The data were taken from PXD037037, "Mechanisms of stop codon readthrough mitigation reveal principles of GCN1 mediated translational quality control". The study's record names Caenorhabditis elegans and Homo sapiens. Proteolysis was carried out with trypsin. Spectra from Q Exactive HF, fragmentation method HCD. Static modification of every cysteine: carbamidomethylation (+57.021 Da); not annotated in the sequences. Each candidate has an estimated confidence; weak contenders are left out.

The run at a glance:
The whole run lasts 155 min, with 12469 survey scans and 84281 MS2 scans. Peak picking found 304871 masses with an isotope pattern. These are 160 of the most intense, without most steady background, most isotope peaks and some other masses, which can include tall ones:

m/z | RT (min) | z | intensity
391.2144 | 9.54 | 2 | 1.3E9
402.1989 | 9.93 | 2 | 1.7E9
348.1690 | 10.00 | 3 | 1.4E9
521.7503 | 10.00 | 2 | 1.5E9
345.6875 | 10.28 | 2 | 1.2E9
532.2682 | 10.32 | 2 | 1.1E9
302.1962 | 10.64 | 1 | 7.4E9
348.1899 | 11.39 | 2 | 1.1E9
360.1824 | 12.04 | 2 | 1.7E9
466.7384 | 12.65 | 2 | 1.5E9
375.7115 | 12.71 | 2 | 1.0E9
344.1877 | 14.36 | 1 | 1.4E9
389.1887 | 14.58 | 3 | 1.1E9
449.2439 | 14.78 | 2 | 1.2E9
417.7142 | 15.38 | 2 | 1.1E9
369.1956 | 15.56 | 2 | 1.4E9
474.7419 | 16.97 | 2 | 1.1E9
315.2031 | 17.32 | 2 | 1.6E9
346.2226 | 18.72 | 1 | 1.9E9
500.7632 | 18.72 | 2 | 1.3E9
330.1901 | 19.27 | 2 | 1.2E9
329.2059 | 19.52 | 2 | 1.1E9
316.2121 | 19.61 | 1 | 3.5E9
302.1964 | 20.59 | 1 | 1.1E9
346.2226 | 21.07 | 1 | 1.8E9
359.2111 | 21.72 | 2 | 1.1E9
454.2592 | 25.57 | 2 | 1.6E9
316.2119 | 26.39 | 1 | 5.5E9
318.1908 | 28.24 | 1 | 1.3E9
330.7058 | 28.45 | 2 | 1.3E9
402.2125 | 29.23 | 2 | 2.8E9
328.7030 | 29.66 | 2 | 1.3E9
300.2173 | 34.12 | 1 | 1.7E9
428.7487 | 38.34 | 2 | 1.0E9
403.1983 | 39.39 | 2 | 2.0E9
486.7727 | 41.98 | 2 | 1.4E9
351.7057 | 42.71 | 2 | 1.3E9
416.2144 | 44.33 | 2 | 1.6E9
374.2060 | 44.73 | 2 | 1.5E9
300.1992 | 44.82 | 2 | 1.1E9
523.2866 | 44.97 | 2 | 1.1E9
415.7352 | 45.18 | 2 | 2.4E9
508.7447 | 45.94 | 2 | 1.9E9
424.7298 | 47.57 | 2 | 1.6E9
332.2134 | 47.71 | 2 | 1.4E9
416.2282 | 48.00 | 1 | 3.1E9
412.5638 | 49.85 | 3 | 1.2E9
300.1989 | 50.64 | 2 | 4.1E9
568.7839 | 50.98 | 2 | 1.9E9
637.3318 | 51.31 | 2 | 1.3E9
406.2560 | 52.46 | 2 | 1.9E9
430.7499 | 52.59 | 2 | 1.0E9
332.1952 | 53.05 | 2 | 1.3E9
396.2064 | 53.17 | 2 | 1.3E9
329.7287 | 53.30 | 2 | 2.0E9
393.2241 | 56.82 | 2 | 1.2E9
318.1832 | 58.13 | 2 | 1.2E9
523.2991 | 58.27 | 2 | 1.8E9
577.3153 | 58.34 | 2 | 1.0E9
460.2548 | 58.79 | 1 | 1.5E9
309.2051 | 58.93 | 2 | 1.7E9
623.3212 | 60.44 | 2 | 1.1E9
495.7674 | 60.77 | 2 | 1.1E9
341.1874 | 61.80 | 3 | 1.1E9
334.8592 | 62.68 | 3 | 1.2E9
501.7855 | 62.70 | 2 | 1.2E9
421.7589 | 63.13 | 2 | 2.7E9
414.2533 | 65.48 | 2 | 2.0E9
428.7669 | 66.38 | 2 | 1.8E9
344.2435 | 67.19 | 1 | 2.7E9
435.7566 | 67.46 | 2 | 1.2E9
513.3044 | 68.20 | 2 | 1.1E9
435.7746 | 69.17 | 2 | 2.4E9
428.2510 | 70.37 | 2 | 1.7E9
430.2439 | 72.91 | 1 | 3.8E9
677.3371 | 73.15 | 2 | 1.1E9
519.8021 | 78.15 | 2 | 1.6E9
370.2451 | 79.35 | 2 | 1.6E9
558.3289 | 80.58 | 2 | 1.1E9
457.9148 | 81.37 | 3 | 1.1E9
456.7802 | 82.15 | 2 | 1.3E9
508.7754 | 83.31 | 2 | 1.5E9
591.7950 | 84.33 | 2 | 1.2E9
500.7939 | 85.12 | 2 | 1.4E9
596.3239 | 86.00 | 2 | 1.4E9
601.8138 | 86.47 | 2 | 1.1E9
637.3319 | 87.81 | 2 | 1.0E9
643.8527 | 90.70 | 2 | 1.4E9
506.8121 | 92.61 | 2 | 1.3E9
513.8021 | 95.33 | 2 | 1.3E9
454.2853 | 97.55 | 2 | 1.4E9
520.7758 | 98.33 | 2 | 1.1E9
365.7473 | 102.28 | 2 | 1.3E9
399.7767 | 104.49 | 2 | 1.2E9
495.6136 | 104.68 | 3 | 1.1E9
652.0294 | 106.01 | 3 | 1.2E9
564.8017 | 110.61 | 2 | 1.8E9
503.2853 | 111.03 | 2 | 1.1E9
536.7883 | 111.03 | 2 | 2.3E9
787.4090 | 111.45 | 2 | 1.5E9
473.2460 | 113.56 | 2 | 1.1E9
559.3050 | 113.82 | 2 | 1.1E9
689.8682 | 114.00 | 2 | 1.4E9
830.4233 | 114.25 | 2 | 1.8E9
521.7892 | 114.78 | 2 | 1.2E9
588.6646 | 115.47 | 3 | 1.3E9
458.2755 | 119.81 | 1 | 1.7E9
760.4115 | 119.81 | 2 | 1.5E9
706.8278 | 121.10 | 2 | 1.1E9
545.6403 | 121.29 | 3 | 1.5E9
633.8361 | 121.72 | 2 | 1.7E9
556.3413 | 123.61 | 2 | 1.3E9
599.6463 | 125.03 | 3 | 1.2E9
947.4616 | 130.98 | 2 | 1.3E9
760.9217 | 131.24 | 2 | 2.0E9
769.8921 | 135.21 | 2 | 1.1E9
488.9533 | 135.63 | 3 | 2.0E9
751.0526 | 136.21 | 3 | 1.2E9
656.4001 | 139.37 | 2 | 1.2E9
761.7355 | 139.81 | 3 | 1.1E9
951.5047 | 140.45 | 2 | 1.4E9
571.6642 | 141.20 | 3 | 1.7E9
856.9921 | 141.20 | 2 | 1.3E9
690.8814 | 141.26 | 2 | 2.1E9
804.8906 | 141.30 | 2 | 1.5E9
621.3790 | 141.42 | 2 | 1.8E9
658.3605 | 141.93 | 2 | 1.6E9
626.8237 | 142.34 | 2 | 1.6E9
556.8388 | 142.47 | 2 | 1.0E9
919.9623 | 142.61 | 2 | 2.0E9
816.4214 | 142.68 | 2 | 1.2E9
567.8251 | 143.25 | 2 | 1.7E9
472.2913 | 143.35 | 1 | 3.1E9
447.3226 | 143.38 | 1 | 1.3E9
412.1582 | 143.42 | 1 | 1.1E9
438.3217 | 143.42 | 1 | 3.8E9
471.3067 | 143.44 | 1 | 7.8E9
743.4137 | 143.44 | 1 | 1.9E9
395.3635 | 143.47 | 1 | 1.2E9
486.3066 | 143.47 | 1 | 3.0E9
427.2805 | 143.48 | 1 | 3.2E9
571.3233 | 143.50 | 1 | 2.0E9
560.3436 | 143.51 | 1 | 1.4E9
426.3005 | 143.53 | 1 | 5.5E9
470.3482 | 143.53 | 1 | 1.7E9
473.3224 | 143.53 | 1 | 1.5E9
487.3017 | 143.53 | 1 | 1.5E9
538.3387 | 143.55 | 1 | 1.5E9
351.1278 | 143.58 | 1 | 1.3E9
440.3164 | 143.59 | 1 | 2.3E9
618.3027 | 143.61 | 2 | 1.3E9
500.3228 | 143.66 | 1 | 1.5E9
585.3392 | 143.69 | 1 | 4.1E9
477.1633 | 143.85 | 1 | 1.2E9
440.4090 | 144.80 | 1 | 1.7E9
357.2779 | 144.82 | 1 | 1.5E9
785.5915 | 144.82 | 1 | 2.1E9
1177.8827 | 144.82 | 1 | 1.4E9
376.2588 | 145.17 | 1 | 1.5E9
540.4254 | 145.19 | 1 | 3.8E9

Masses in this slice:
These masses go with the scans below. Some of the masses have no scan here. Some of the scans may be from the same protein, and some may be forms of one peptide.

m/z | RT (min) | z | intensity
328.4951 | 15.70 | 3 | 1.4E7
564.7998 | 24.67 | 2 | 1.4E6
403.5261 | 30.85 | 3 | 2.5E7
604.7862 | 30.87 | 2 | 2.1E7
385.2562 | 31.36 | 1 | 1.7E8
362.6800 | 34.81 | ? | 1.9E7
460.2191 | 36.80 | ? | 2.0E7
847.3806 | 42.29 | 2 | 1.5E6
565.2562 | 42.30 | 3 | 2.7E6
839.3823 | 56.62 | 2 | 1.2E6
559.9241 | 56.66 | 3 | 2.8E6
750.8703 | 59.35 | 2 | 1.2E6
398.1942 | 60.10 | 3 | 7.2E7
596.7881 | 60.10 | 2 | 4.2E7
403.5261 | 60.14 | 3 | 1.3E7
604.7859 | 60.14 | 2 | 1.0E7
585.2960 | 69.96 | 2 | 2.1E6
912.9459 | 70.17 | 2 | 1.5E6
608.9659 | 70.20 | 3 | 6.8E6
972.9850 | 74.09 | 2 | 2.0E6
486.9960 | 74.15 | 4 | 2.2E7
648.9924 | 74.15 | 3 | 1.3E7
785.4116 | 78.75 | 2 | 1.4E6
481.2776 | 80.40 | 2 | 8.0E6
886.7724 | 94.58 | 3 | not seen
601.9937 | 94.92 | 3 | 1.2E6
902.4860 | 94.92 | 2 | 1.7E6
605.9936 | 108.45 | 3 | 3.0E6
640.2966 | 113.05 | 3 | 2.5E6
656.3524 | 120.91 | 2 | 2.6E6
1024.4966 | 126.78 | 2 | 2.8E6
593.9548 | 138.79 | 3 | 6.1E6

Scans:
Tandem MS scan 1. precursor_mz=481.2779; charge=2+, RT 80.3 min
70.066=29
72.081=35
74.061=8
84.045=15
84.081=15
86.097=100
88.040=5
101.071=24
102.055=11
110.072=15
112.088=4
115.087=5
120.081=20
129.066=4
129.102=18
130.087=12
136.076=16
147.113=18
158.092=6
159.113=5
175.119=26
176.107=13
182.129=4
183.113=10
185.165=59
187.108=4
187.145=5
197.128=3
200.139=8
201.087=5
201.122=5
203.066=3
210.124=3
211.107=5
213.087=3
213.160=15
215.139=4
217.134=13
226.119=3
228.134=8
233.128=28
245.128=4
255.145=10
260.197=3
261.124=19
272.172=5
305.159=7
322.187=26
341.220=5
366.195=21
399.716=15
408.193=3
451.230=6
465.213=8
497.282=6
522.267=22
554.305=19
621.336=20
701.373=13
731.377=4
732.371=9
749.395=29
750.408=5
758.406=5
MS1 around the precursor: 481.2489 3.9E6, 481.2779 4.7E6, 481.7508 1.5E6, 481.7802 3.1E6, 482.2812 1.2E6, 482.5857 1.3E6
Labelled peaks: 175.119 = y1 +R | 322.187 = y2 +F | 451.230 = y3 +E | 522.267 = y4 +A | 621.336 = y5 +V | 749.395 = y6 +Q | 213.160 = b2 +LV | 341.220 = b3 +Q | 158.092 = y1-NH3 | 305.159 = y2-NH3 | 731.377 = y6-H2O | 732.371 = y6-NH3 | 366.195 = y6-H2O^2+ | 185.165 = a2 | 200.139 = internal VQ-CO | 201.087 = internal AE | 228.134 = internal VQ | 72.081 = Imm-V | 84.045 = Imm-E-H2O | 86.097 = Imm-L/I | 101.071 = Imm-Q | 102.055 = Imm-E | 112.088 = Imm-R-NH3 | 120.081 = Imm-F
Sequence: LVQVAEFR [very strong, 99%]

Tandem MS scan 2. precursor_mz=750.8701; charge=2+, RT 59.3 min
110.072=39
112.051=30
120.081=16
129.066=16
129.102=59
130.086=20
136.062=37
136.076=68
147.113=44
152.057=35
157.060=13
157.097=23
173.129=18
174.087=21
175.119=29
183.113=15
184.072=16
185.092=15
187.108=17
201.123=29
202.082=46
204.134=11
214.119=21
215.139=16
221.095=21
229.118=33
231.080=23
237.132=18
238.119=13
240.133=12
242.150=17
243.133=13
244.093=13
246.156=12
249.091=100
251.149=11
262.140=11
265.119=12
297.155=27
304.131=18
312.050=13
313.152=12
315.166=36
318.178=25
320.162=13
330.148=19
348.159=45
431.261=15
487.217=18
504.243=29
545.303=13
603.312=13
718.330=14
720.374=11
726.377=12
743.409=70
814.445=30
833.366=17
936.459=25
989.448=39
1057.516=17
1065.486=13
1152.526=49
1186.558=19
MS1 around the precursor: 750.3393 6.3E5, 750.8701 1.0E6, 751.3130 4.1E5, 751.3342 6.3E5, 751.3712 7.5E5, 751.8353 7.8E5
Labelled peaks: 147.113 = y1 +K | 318.178 = y3 +GN | 431.261 = y4 +L | 545.303 = y5 +N | 743.409 = y7 +PT | 814.445 = y8 +A | 1057.516 = y10 +DQ | 1186.558 = y11 +E | 202.082 = b2 +NS | 315.166 = b3 +I | 129.102 = y1-H2O | 130.086 = y1-NH3 | 726.377 = y7-NH3 | 184.072 = b2-H2O | 297.155 = b3-H2O | 174.087 = a2 | 313.152 = internal PTN
Sequence: NSIEDQAPTNLGNK [very strong, 99%]

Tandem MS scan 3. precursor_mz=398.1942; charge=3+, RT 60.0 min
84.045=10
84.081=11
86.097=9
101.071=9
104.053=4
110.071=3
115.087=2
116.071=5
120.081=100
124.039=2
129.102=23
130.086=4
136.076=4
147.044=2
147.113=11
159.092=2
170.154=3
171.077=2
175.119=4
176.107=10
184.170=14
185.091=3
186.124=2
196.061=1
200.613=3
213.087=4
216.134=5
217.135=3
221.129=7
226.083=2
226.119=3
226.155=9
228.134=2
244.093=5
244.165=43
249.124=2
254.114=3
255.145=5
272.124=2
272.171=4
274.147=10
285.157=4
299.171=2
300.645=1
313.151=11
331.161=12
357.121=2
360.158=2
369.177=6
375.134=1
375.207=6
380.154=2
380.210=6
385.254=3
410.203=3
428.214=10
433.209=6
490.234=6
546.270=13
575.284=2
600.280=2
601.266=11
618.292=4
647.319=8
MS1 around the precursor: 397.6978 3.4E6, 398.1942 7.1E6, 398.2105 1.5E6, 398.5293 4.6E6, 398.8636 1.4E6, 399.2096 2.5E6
Labelled peaks: 147.113 = y1 +K | 244.165 = y2 +P | 375.207 = y3 +M | 490.234 = y4 +D | 618.292 = y5 +Q | 216.134 = b2 +SK | 331.161 = b3 +D | 428.214 = b4 +P | 575.284 = b5 +F | 129.102 = y1-H2O | 130.086 = y1-NH3 | 226.155 = y2-H2O | 600.280 = y5-H2O | 601.266 = y5-NH3 | 300.645 = y5-H2O^2+ | 313.151 = b3-H2O | 410.203 = b4-H2O | 185.091 = internal DP-CO | 213.087 = internal DP | 244.093 = internal QD | 360.158 = internal DPF | 375.134 = internal QDM | 84.045 = Imm-Q-NH3 | 84.081 = Imm-K-NH3 | 101.071 = Imm-Q | 104.053 = Imm-M | 120.081 = Imm-F
Sequence: SKDPFQDMPK [very strong, 99%]

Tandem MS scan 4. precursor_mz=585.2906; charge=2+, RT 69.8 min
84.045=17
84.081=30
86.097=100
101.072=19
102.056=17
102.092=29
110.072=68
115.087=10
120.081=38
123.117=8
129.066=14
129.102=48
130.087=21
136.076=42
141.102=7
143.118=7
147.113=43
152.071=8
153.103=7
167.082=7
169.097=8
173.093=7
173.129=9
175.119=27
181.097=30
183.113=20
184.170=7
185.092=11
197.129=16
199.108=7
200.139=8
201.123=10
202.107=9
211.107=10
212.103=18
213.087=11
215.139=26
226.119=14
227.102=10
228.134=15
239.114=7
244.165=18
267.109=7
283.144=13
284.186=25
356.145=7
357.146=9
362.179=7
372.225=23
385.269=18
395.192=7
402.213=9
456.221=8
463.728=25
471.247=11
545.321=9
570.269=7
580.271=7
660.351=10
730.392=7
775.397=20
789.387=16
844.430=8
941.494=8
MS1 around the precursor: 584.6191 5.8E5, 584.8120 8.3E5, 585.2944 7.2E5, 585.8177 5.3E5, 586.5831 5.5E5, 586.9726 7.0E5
Labelled peaks: 175.119 = y1 +R | 545.321 = y4 +LWA | 660.351 = y5 +D | 789.387 = y6 +E | 395.192 = y6^2+ | 463.728 = y7^2+ +H | 362.179 = b3-H2O | 102.056 = a1 | 215.139 = a2 | 84.045 = Imm-E-H2O | 86.097 = Imm-L/I | 110.072 = Imm-H
Sequence: ELHEDLWAR as its M+1 isotope [weak, 60%] / none of these [weak, 40%]

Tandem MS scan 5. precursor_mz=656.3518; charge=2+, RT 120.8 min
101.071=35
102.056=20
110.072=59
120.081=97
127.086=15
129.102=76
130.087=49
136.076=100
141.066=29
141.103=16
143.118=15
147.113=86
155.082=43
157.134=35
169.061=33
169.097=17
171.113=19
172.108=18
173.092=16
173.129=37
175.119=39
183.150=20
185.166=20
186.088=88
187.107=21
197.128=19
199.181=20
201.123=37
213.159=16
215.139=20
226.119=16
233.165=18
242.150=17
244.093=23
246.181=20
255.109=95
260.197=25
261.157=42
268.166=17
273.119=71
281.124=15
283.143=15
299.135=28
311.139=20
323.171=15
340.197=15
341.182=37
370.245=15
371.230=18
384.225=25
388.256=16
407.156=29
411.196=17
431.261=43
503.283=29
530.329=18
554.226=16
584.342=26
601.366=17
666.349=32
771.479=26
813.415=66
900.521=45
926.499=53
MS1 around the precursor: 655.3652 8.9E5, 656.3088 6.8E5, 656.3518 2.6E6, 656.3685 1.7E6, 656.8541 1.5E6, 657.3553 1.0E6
Labelled peaks: 147.113 = y1 +K | 260.197 = y2 +I | 388.256 = y3 +Q | 503.283 = y4 +D | 666.349 = y5 +Y | 813.415 = y6 +F | 926.499 = y7 +L | 186.088 = b2 +AN | 273.119 = b3 +S | 129.102 = y1-H2O | 130.087 = y1-NH3 | 370.245 = y3-H2O | 371.230 = y3-NH3 | 169.061 = b2-NH3 | 255.109 = b3-H2O | 173.129 = internal SL-CO | 201.123 = internal SL | 242.150 = internal QI | 244.093 = internal DQ | 283.143 = internal FY-CO | 311.139 = internal FY | 407.156 = internal YDQ | 554.226 = internal FYDQ | 101.071 = Imm-Q | 120.081 = Imm-F | 136.076 = Imm-Y
Sequence: ANSLLFYDQIK [very strong, 99%]

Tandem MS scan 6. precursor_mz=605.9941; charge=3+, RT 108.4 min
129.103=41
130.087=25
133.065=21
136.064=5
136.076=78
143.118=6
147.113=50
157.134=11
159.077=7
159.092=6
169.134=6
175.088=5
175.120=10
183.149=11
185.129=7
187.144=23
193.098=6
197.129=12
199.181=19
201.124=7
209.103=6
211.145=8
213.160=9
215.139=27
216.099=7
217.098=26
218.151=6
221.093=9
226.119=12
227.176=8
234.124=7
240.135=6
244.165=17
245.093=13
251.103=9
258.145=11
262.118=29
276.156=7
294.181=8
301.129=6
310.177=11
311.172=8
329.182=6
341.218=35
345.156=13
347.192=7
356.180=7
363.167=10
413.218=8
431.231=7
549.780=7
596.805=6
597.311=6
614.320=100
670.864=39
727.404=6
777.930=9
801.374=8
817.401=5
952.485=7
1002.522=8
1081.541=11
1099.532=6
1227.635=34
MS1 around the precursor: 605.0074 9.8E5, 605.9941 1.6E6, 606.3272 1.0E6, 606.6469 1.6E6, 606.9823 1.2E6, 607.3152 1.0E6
Labelled peaks: 147.113 = y1 +K | 276.156 = y2 +E | 347.192 = y3 +A | 1002.522 = y9 | 1227.635 = y11 +PQ | 614.320 = y11^2+ | 670.864 = y12^2+ +L | 727.404 = y13^2+ +I | 777.930 = y14^2+ +T | 262.118 = b2 +FN | 363.167 = b3 +T | 129.103 = y1-H2O | 130.087 = y1-NH3 | 258.145 = y2-H2O | 329.182 = y3-H2O | 801.374 = y7-NH3 | 245.093 = b2-NH3 | 345.156 = b3-H2O | 234.124 = a2 | 157.134 = internal AI-CO | 183.149 = internal LP-CO | 185.129 = internal AI | 187.144 = internal TI-CO | 197.129 = internal TI-H2O | 199.181 = internal IL-CO | 211.145 = internal LP | 215.139 = internal TI | 216.099 = internal NT | 226.119 = internal PQ | 227.176 = internal IL
Sequence: FNTILPQAIRDEAAEK [very strong, 99%]

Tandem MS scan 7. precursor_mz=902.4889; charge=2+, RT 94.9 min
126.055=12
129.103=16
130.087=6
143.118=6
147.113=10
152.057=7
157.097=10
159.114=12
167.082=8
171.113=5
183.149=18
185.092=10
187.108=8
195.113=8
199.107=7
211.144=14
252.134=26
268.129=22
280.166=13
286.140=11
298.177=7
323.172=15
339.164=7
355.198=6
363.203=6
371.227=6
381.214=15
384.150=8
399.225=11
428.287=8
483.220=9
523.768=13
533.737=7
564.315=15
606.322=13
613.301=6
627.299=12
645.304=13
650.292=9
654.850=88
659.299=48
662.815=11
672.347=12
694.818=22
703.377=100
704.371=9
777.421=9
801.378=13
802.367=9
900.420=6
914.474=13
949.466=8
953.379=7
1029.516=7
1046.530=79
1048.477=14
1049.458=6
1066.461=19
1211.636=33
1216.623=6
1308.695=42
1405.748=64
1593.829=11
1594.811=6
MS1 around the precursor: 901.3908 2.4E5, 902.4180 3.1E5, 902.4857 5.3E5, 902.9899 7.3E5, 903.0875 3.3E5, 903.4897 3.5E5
Labelled peaks: 672.347 = y6 | 801.378 = y7 +E | 914.474 = y8 +L | 1211.636 = y11 +PTV | 606.322 = y11^2+ | 1308.695 = y12 +P | 654.850 = y12^2+ | 1405.748 = y13 +P | 703.377 = y13^2+ | 1593.829 = y15 +ST | 211.144 = b2 +IP | 298.177 = b3 +S | 399.225 = b4 +T | 280.166 = b3-H2O | 381.214 = b4-H2O | 183.149 = a2 | 371.227 = a4 | 157.097 = internal PS-CO | 167.082 = internal PS-H2O | 171.113 = internal TP-CO | 185.092 = internal PS | 195.113 = internal PP | 199.107 = internal TP | 268.129 = internal PST-H2O | 286.140 = internal PST
Sequence: IPSTPPPTVLEAQNSPR [very strong, 99%]

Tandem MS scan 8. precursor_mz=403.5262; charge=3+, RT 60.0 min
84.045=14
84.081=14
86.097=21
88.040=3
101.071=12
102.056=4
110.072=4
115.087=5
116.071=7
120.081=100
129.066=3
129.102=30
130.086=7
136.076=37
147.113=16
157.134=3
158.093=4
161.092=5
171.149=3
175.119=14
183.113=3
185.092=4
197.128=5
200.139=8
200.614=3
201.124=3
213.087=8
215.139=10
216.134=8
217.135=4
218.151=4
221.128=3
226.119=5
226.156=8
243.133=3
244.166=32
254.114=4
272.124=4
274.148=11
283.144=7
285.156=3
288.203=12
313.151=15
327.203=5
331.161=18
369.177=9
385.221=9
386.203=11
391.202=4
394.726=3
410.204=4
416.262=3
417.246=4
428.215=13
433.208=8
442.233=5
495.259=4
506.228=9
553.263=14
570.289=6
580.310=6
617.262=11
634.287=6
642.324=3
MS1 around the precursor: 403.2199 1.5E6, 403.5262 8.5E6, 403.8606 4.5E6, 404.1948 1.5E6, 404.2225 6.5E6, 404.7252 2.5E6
Relative to scan 3, the neutral mass is about 16.00 Da heavier. The peaks in common include scan 3's b2, b3, b4, y1 and y2. Moved by the same mass: scan 3's y3 to 391.202, y4 to 506.228, y5 to 634.287.
Labelled peaks: 147.113 = y1 +K | 244.166 = y2 +P | 391.202 = y3 +M[Oxidation] | 506.228 = y4 +D | 634.287 = y5 +Q | 216.134 = b2 +SK | 331.161 = b3 +D | 428.215 = b4 +P | 129.102 = y1-H2O | 130.086 = y1-NH3 | 226.156 = y2-H2O | 327.203 = y3-CH4SO | 442.233 = y4-CH4SO | 570.289 = y5-CH4SO | 617.262 = y5-NH3 | 313.151 = b3-H2O | 410.204 = b4-H2O | 84.045 = Imm-Q-NH3 | 84.081 = Imm-K-NH3 | 88.040 = Imm-D | 101.071 = Imm-Q | 120.081 = Imm-F
Sequence: SKDPFQDM[Oxidation]PK [very strong, 99%]

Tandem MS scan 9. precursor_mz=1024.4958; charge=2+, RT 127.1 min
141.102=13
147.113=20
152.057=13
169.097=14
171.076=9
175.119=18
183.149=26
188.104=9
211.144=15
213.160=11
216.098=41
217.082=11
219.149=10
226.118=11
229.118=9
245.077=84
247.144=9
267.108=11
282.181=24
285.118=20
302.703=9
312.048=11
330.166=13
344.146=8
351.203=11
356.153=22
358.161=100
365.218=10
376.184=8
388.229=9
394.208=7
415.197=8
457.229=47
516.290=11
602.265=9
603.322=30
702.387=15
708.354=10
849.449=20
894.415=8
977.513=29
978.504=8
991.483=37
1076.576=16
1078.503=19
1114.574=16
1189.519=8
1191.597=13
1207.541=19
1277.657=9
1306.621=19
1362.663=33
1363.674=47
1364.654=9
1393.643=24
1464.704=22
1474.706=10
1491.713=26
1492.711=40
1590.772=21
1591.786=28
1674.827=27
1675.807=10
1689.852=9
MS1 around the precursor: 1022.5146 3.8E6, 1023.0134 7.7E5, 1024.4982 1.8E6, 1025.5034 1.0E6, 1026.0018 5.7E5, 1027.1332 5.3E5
Labelled peaks: 147.113 = y1 +K | 365.218 = y3 +AF | 708.354 = y6 +VED | 894.415 = y8 +GE | 991.483 = y9 +P | 1078.503 = y10 +S | 1207.541 = y11 +E | 1306.621 = y12 +V | 1393.643 = y13 +S | 1464.704 = y14 +A | 1674.827 = y16 +PL | 216.098 = b2 +NT | 1189.519 = y11-H2O | 285.118 = b3-H2O | 356.153 = b4-H2O | 188.104 = a2 | 282.181 = internal APL | 344.146 = internal VED | 358.161 = internal EVE
Sequence: NTSAPLASVESPGEVEDAFK [very strong, 99%]

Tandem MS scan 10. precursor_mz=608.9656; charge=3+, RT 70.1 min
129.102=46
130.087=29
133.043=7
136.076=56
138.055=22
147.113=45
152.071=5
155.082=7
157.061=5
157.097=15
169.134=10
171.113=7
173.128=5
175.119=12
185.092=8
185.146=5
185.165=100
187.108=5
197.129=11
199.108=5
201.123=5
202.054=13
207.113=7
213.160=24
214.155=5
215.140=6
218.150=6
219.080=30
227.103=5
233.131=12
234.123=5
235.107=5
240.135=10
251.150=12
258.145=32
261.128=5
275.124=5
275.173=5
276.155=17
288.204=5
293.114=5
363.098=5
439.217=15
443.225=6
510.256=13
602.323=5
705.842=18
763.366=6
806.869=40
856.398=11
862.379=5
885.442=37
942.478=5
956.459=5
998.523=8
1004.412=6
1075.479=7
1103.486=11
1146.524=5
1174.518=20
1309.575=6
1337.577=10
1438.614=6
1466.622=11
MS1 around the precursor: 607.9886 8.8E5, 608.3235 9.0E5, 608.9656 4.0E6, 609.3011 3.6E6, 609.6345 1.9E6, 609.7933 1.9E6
Labelled peaks: 147.113 = y1 +K | 276.155 = y2 +E | 439.217 = y3 +Y | 510.256 = y4 +A | 705.842 = y11^2+ | 763.366 = y12^2+ +D | 806.869 = y13^2+ +S | 856.398 = y14^2+ +V | 213.160 = b2 +LV | 1103.486 = b9 | 129.102 = y1-H2O | 130.087 = y1-NH3 | 258.145 = y2-H2O | 185.165 = a2 | 1075.479 = a9 | 171.113 = internal VA | 187.108 = internal VS | 207.113 = internal AY-CO | 235.107 = internal AY | 293.114 = internal YE | 363.098 = internal SDC | 133.043 = Imm-C(cam) | 136.076 = Imm-Y
Sequence: LVSDCEQDRLVAYEK [very strong, 99%]

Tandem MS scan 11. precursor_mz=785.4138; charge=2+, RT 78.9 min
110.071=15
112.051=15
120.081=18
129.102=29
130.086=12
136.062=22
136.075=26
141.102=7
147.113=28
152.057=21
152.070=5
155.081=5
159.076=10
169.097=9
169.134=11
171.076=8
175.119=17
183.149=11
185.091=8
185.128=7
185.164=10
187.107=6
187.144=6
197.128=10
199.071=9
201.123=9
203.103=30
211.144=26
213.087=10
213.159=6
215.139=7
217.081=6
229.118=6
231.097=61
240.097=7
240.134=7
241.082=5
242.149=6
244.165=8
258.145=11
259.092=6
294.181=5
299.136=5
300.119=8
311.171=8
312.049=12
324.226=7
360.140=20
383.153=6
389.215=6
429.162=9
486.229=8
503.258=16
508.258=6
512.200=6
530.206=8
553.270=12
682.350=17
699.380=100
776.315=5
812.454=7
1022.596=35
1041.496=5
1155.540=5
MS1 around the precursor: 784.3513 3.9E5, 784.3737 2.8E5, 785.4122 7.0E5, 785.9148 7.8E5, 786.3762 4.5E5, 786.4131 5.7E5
Labelled peaks: 147.113 = y1 +K | 389.215 = y3 +NQ | 503.258 = y4 +N | 699.380 = y6 +PV | 812.454 = y7 +I | 1022.596 = y9 +PL | 231.097 = b2 +TE | 360.140 = b3 +E | 129.102 = y1-H2O | 130.086 = y1-NH3 | 258.145 = y2-NH3 | 486.229 = y4-NH3 | 682.350 = y6-NH3 | 213.087 = b2-H2O | 429.162 = b4-H2O | 530.206 = b5-H2O | 203.103 = a2 | 169.134 = internal PV-CO | 183.149 = internal PL-CO | 197.128 = internal PV | 199.071 = internal ES-H2O | 211.144 = internal PL | 217.081 = internal ES | 241.082 = internal EE-H2O | 259.092 = internal EE | 311.171 = internal PVN | 324.226 = internal PLI | 553.270 = internal PVNNQ
Sequence: TEESTPLIPVNNQK [very strong, 99%]

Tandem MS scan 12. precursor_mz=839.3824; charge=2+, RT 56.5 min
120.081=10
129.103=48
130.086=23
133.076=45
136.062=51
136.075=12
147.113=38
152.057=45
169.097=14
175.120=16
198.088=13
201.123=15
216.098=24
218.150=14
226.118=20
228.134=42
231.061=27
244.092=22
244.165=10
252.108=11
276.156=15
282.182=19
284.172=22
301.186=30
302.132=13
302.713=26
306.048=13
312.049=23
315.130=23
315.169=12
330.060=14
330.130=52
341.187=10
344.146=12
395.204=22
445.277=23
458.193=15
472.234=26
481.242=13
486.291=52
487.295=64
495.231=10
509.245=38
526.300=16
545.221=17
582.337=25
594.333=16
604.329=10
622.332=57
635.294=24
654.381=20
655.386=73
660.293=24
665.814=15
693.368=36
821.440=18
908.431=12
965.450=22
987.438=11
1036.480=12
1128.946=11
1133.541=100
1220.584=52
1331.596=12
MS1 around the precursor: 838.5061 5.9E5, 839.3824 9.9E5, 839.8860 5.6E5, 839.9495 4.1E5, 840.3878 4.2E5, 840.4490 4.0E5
Labelled peaks: 147.113 = y1 +K | 284.172 = y2 +H | 472.234 = y4 +GM | 635.294 = y5 +Y | 908.431 = y8 +SSV | 965.450 = y9 +G | 1036.480 = y10 +A | 1133.541 = y11 +P | 1220.584 = y12 +S | 231.061 = b2 +DD | 330.130 = b3 +V | 458.193 = b4 +Q | 545.221 = b5 +S | 129.103 = y1-H2O | 130.086 = y1-NH3 | 1331.596 = y13-NH3 | 665.814 = y13-H2O^2+ | 302.132 = a3 | 198.088 = internal AGS-H2O | 216.098 = internal AGS | 226.118 = internal PAG | 315.169 = internal VQS | 136.075 = Imm-Y
Sequence: DDVQSPAGSSVYGMHK [very strong, 99%]

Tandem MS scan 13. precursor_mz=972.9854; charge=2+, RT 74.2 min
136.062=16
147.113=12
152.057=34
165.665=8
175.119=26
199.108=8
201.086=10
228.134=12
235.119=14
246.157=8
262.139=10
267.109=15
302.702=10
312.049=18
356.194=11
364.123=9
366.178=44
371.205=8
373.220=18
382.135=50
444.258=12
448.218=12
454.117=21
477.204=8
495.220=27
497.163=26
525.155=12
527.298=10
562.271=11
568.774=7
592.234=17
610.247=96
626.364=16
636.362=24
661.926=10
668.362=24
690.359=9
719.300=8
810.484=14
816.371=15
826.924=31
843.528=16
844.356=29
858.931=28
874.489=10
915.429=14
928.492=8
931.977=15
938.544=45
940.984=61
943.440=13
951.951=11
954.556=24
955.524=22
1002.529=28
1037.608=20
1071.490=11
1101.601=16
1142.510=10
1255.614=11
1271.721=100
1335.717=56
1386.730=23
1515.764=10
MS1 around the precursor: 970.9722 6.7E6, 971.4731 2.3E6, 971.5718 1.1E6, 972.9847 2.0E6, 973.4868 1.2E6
Labelled peaks: 175.119 = y1 +R | 373.220 = y3 +PT | 444.258 = y4 +A | 690.359 = y6 +VM[Oxidation] | 874.489 = y8 +AL | 1002.529 = y9 +Q | 1101.601 = y10 +V | 1335.717 = y12 +PH | 668.362 = y12^2+ | 858.931 = y15^2+ +HED | 366.178 = b3 +IDH | 495.220 = b4 +E | 610.247 = b5 +D | 844.356 = b7 +PH | 943.440 = b8 +V | 1071.490 = b9 +Q | 1142.510 = b10 +A | 1255.614 = b11 +L | 356.194 = y3-NH3 | 527.298 = y5-CH4SO | 626.364 = y6-CH4SO | 810.484 = y8-CH4SO | 938.544 = y9-CH4SO | 1037.608 = y10-CH4SO | 1271.721 = y12-CH4SO | 636.362 = y12-CH4SO^2+ | 826.924 = y15-CH4SO^2+ | 477.204 = b4-H2O | 592.234 = b5-H2O | 915.429 = a8 | 940.984 = p-CH4SO^2+ | 364.123 = internal DHE-H2O | 382.135 = internal DHE | 497.163 = internal DHED
Sequence: IDHEDPHVQALVM[Oxidation]APTR [very strong, 99%]

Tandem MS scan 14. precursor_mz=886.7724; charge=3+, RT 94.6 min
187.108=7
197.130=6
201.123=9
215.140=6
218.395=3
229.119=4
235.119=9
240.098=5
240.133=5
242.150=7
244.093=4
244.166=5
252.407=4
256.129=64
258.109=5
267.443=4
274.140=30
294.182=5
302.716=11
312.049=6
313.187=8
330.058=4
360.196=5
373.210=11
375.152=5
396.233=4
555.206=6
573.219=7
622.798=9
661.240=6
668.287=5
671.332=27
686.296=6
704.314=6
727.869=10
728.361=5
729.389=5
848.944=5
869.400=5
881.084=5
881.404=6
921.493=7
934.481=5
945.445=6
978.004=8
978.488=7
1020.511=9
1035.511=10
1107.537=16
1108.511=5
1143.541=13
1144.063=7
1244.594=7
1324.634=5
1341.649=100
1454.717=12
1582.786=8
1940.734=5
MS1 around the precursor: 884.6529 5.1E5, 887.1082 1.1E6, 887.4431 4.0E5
Labelled peaks: 360.196 = y3 +NAR | 1020.511 = y10 | 1107.537 = y11 +S | 1244.594 = y12 +H | 622.798 = y12^2+ | 1341.649 = y13 +P | 671.332 = y13^2+ | 1454.717 = y14 +I | 727.869 = y14^2+ | 1582.786 = y15 +Q | 934.481 = y18^2+ +TAL | 978.004 = y19^2+ +S | 1035.511 = y20^2+ +D | 1143.541 = y22^2+ +SE | 274.140 = b3 +SSV | 373.210 = b4 +V | 704.314 = b7 +SED | 1324.634 = y13-NH3 | 256.129 = b3-H2O | 686.296 = b7-H2O | 881.084 = p-NH3^3+ | 187.108 = internal SV | 201.123 = internal SL | 235.119 = internal PH | 242.150 = internal LQ | 313.187 = internal ALQ | 375.152 = internal DSTA
Sequence: SSVVSEDSTALQIPHSSSSAQSLNAR [strong, 90%]

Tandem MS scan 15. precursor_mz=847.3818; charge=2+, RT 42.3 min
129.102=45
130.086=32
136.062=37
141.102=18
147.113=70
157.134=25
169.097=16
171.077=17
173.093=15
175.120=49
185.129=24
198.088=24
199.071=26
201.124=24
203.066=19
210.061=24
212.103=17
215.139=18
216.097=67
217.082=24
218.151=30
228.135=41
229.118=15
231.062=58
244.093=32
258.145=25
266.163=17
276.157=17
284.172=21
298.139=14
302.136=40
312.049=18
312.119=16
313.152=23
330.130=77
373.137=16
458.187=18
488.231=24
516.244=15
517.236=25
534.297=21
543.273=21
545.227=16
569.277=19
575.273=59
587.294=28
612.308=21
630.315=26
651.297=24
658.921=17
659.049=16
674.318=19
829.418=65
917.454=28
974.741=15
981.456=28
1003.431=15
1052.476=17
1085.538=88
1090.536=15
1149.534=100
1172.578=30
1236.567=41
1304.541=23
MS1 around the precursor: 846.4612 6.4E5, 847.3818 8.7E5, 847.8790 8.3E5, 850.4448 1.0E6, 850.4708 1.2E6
Against scan 12, this peptide measures about 16.00 Da heavier. The peaks in common include that scan's b2, b3, b4, b5, y1 and y2. Shifted by that mass: scan 12's y4 to 488.231, y5 to 651.297, y9 to 981.456, y10 to 1052.476, y11 to 1149.534.
Labelled peaks: 147.113 = y1 +K | 284.172 = y2 +H | 488.231 = y4 +GM[Oxidation] | 651.297 = y5 +Y | 981.456 = y9 | 1052.476 = y10 +A | 1149.534 = y11 +P | 575.273 = y11^2+ | 1236.567 = y12 +S | 231.062 = b2 +DD | 330.130 = b3 +V | 458.187 = b4 +Q | 545.227 = b5 +S | 129.102 = y1-H2O | 130.086 = y1-NH3 | 266.163 = y2-H2O | 587.294 = y5-CH4SO | 917.454 = y9-CH4SO | 1085.538 = y11-CH4SO | 543.273 = y11-CH4SO^2+ | 1172.578 = y12-CH4SO | 312.119 = b3-H2O | 203.066 = a2 | 302.136 = a3 | 198.088 = internal AGS-H2O | 216.097 = internal AGS | 313.152 = internal QSP
Sequence: DDVQSPAGSSVYGM[Oxidation]HK [very strong, 99%]

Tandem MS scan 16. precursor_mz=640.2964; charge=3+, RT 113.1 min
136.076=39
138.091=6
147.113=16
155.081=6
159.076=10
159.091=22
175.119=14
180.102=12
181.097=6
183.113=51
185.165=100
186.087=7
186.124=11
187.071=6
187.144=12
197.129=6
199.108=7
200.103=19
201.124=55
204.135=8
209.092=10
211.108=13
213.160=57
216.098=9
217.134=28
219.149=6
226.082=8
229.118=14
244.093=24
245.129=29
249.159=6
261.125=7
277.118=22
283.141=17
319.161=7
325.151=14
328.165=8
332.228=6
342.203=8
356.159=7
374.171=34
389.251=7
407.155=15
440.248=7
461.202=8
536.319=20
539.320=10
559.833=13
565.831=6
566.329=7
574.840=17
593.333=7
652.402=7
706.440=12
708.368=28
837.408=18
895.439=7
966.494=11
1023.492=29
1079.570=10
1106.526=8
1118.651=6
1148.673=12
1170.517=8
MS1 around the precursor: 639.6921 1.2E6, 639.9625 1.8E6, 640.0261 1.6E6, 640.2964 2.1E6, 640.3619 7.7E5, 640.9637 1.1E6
Labelled peaks: 147.113 = y1 +K | 332.228 = y3 +GK | 389.251 = y4 +G | 536.319 = y5 +F | 708.368 = y7 +GD | 837.408 = y8 +E | 1023.492 = y9 +W | 1170.517 = y10 +M[Oxidation] | 229.118 = b2 +EV | 1106.526 = y10-CH4SO | 211.108 = b2-H2O | 325.151 = b3-H2O | 201.124 = a2 | 407.155 = internal NEY | 136.076 = Imm-Y | 159.091 = Imm-W
Sequence: EVNEYLM[Oxidation]WEGDFGGKK as its M+1 isotope [very strong, 98%]

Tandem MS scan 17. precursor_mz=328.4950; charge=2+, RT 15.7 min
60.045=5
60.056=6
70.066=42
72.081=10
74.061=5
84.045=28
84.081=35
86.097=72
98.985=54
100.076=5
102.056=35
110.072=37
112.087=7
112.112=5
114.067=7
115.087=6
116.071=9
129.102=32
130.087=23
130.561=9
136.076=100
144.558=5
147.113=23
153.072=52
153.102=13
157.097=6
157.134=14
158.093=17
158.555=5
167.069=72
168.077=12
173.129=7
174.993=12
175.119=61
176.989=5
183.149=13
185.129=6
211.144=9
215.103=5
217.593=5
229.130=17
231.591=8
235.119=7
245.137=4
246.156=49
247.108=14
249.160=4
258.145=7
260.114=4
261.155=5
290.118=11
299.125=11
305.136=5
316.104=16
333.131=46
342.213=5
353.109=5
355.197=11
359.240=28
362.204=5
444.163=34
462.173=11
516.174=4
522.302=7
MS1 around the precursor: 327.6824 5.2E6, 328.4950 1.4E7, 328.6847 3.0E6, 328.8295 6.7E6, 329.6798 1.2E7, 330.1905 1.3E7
Labelled peaks: -
Sequence: none found

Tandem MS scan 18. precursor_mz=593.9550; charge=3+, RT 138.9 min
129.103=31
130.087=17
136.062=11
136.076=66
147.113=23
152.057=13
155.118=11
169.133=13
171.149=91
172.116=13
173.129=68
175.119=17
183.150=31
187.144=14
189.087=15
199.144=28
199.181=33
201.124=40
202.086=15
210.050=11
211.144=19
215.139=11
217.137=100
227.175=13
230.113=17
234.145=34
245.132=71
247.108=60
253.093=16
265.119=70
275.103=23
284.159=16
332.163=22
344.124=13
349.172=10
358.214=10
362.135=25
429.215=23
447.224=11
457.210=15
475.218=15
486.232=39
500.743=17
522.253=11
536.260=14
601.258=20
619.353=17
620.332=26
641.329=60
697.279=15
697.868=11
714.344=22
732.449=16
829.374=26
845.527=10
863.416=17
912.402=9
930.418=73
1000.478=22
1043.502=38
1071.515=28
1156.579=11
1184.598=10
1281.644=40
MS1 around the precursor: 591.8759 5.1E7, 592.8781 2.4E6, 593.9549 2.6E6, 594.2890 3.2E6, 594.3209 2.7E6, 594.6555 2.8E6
Labelled peaks: 147.113 = y1 +K | 234.145 = y2 +S | 349.172 = y3 +D | 486.232 = y4 +H | 601.258 = y5 +D | 714.344 = y6 +L | 829.374 = y7 +D | 930.418 = y8 +T | 1043.502 = y9 +I | 522.253 = y9^2+ | 1156.579 = y10 +L | 129.103 = y1-H2O | 130.087 = y1-NH3 | 912.402 = y8-H2O | 275.103 = b2-H2O | 362.135 = b3-H2O | 475.218 = b4-H2O | 265.119 = a2 | 332.163 = internal SIM | 358.214 = internal IML | 136.076 = Imm-Y
Sequence: EYSIMLITDLDHDSK [very strong, 99%]

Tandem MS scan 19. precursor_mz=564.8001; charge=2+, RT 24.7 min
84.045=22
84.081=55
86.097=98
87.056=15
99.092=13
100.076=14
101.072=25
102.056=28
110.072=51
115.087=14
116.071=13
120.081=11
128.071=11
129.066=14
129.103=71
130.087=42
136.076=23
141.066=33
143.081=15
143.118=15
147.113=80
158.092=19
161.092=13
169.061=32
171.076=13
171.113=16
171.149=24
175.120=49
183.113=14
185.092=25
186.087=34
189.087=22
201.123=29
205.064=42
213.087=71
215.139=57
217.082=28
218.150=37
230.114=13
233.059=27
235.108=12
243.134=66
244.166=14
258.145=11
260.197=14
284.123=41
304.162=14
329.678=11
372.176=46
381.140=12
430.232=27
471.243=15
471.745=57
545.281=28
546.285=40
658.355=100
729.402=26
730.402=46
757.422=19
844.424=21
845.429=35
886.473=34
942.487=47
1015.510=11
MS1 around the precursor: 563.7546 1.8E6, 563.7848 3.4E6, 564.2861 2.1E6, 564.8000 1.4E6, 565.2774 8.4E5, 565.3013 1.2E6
Labelled peaks: 147.113 = y1 +K | 658.355 = y5 | 329.678 = y5^2+ | 757.422 = y6 +V | 886.473 = y7 +E | 1015.510 = y8 +E | 243.134 = b2 +LE | 372.176 = b3 +E | 471.243 = b4 +V | 129.103 = y1-H2O | 130.087 = y1-NH3 | 258.145 = y2-H2O | 215.139 = a2 | 84.045 = Imm-E-H2O | 84.081 = Imm-K-NH3 | 86.097 = Imm-L/I | 102.056 = Imm-E
Sequence: LEEVPEREK [very strong, 98%]

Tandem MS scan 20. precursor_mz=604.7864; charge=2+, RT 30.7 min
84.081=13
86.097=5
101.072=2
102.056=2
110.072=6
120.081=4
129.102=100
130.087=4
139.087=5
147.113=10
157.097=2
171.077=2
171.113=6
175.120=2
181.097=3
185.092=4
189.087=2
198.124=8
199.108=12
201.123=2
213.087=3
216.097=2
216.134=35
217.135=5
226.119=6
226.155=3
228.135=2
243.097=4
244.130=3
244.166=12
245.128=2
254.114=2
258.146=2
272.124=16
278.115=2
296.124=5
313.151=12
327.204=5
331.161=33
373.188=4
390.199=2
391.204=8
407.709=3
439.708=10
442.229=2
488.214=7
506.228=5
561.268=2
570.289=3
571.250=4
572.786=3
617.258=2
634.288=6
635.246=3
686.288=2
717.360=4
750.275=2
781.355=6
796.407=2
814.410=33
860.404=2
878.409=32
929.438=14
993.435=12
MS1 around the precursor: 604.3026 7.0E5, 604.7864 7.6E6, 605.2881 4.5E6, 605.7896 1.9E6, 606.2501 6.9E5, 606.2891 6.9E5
Same neutral mass as scan 8, in a different charge state, but 29 min earlier. Shared peaks include scan 8's b2, b3, y1, y2, y3, y4 and y5.
Labelled peaks: 147.113 = y1 +K | 244.166 = y2 +P | 391.204 = y3 +M[Oxidation] | 506.228 = y4 +D | 634.288 = y5 +Q | 781.355 = y6 +F | 878.409 = y7 +P | 439.708 = y7^2+ | 993.435 = y8 +D | 561.268 = y9^2+ +K | 216.134 = b2 +SK | 331.161 = b3 +D | 129.102 = y1-H2O | 130.087 = y1-NH3 | 226.155 = y2-H2O | 327.204 = y3-CH4SO | 373.188 = y3-H2O | 442.229 = y4-CH4SO | 488.214 = y4-H2O | 570.289 = y5-CH4SO | 617.258 = y5-NH3 | 717.360 = y6-CH4SO | 814.410 = y7-CH4SO | 860.404 = y7-H2O | 407.709 = y7-CH4SO^2+ | 929.438 = y8-CH4SO | 198.124 = b2-H2O | 199.108 = b2-NH3 | 313.151 = b3-H2O | 572.786 = p-CH4SO^2+ | 185.092 = internal DP-CO | 213.087 = internal DP | 217.135 = internal PF-CO | 244.130 = internal KD | 245.128 = internal PF | 635.246 = internal PFQDM[Oxidation] | 84.081 = Imm-K-NH3 | 101.072 = Imm-Q | 120.081 = Imm-F
Sequence: SKDPFQDM[Oxidation]PK [very strong, 99%]

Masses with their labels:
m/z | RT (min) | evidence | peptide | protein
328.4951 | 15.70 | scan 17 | unassigned | -
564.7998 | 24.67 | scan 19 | LEEVPEREK | golg-2
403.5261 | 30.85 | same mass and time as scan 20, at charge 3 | SKDPFQDM[Oxidation]PK | eef-1G
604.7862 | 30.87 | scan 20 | SKDPFQDM[Oxidation]PK | eef-1G
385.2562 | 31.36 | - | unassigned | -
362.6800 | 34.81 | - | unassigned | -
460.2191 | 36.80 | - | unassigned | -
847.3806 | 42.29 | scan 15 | DDVQSPAGSSVYGM[Oxidation]HK | pycr-1
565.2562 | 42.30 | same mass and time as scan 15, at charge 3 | DDVQSPAGSSVYGM[Oxidation]HK | pycr-1
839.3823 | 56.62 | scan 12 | DDVQSPAGSSVYGMHK | pycr-1
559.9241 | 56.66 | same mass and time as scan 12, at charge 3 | DDVQSPAGSSVYGMHK | pycr-1
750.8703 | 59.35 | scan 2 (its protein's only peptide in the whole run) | NSIEDQAPTNLGNK | rike-1 (rests on one peptide)
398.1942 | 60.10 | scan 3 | SKDPFQDMPK | eef-1G
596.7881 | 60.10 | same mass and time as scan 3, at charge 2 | SKDPFQDMPK | eef-1G
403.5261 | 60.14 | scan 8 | SKDPFQDM[Oxidation]PK | eef-1G
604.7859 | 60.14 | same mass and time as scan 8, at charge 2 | SKDPFQDM[Oxidation]PK | eef-1G
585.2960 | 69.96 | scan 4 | ELHEDLWAR as its M+1 isotope (uncertain) | golg-2, if the peptide is right
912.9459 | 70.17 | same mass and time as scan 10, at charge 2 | LVSDCEQDRLVAYEK | MPN domain-containing protein (Q93568)
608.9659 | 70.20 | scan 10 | LVSDCEQDRLVAYEK | MPN domain-containing protein (Q93568)
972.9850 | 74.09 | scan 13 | IDHEDPHVQALVM[Oxidation]APTR | inf-1
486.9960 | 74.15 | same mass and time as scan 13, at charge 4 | IDHEDPHVQALVM[Oxidation]APTR | inf-1
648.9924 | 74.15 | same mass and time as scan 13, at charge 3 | IDHEDPHVQALVM[Oxidation]APTR | inf-1
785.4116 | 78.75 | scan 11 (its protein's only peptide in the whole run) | TEESTPLIPVNNQK | flor-1 (rests on one peptide)
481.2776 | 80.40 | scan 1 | LVQVAEFR | MPN domain-containing protein (Q93568)
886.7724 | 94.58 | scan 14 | SSVVSEDSTALQIPHSSSSAQSLNAR | golg-2
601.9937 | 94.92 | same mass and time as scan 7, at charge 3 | IPSTPPPTVLEAQNSPR | golg-2
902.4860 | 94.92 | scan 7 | IPSTPPPTVLEAQNSPR | golg-2
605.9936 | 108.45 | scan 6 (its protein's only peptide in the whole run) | FNTILPQAIRDEAAEK | mrps-14 (rests on one peptide)
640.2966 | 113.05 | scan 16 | EVNEYLM[Oxidation]WEGDFGGKK as its M+1 isotope | eef-1G
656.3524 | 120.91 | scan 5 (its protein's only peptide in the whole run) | ANSLLFYDQIK | ttc-17 (rests on one peptide)
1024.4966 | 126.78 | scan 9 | NTSAPLASVESPGEVEDAFK | pld-1
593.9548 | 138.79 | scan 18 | EYSIMLITDLDHDSK | apy-1

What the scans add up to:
- Scans 1 and 10: 2 peptides of MPN domain-containing protein (CELE_F25H2.4, Q93568). These scans cover residues 118-132 and 188-195 of its 196 residues.
- Scans 3, 8, 16 and 20: 2 peptides of Probable elongation factor 1-gamma (eef-1G, P54412). These scans cover residues 239-248 and 375-390 of its 398 residues.
- Scans 7, 14 and 19: 3 peptides of Golgin subfamily A conserved domain-containing protein (golg-2, Q19989). These scans cover residues 54-79, 839-847 and 857-873 of its 928 residues. Scan 4 may belong here too.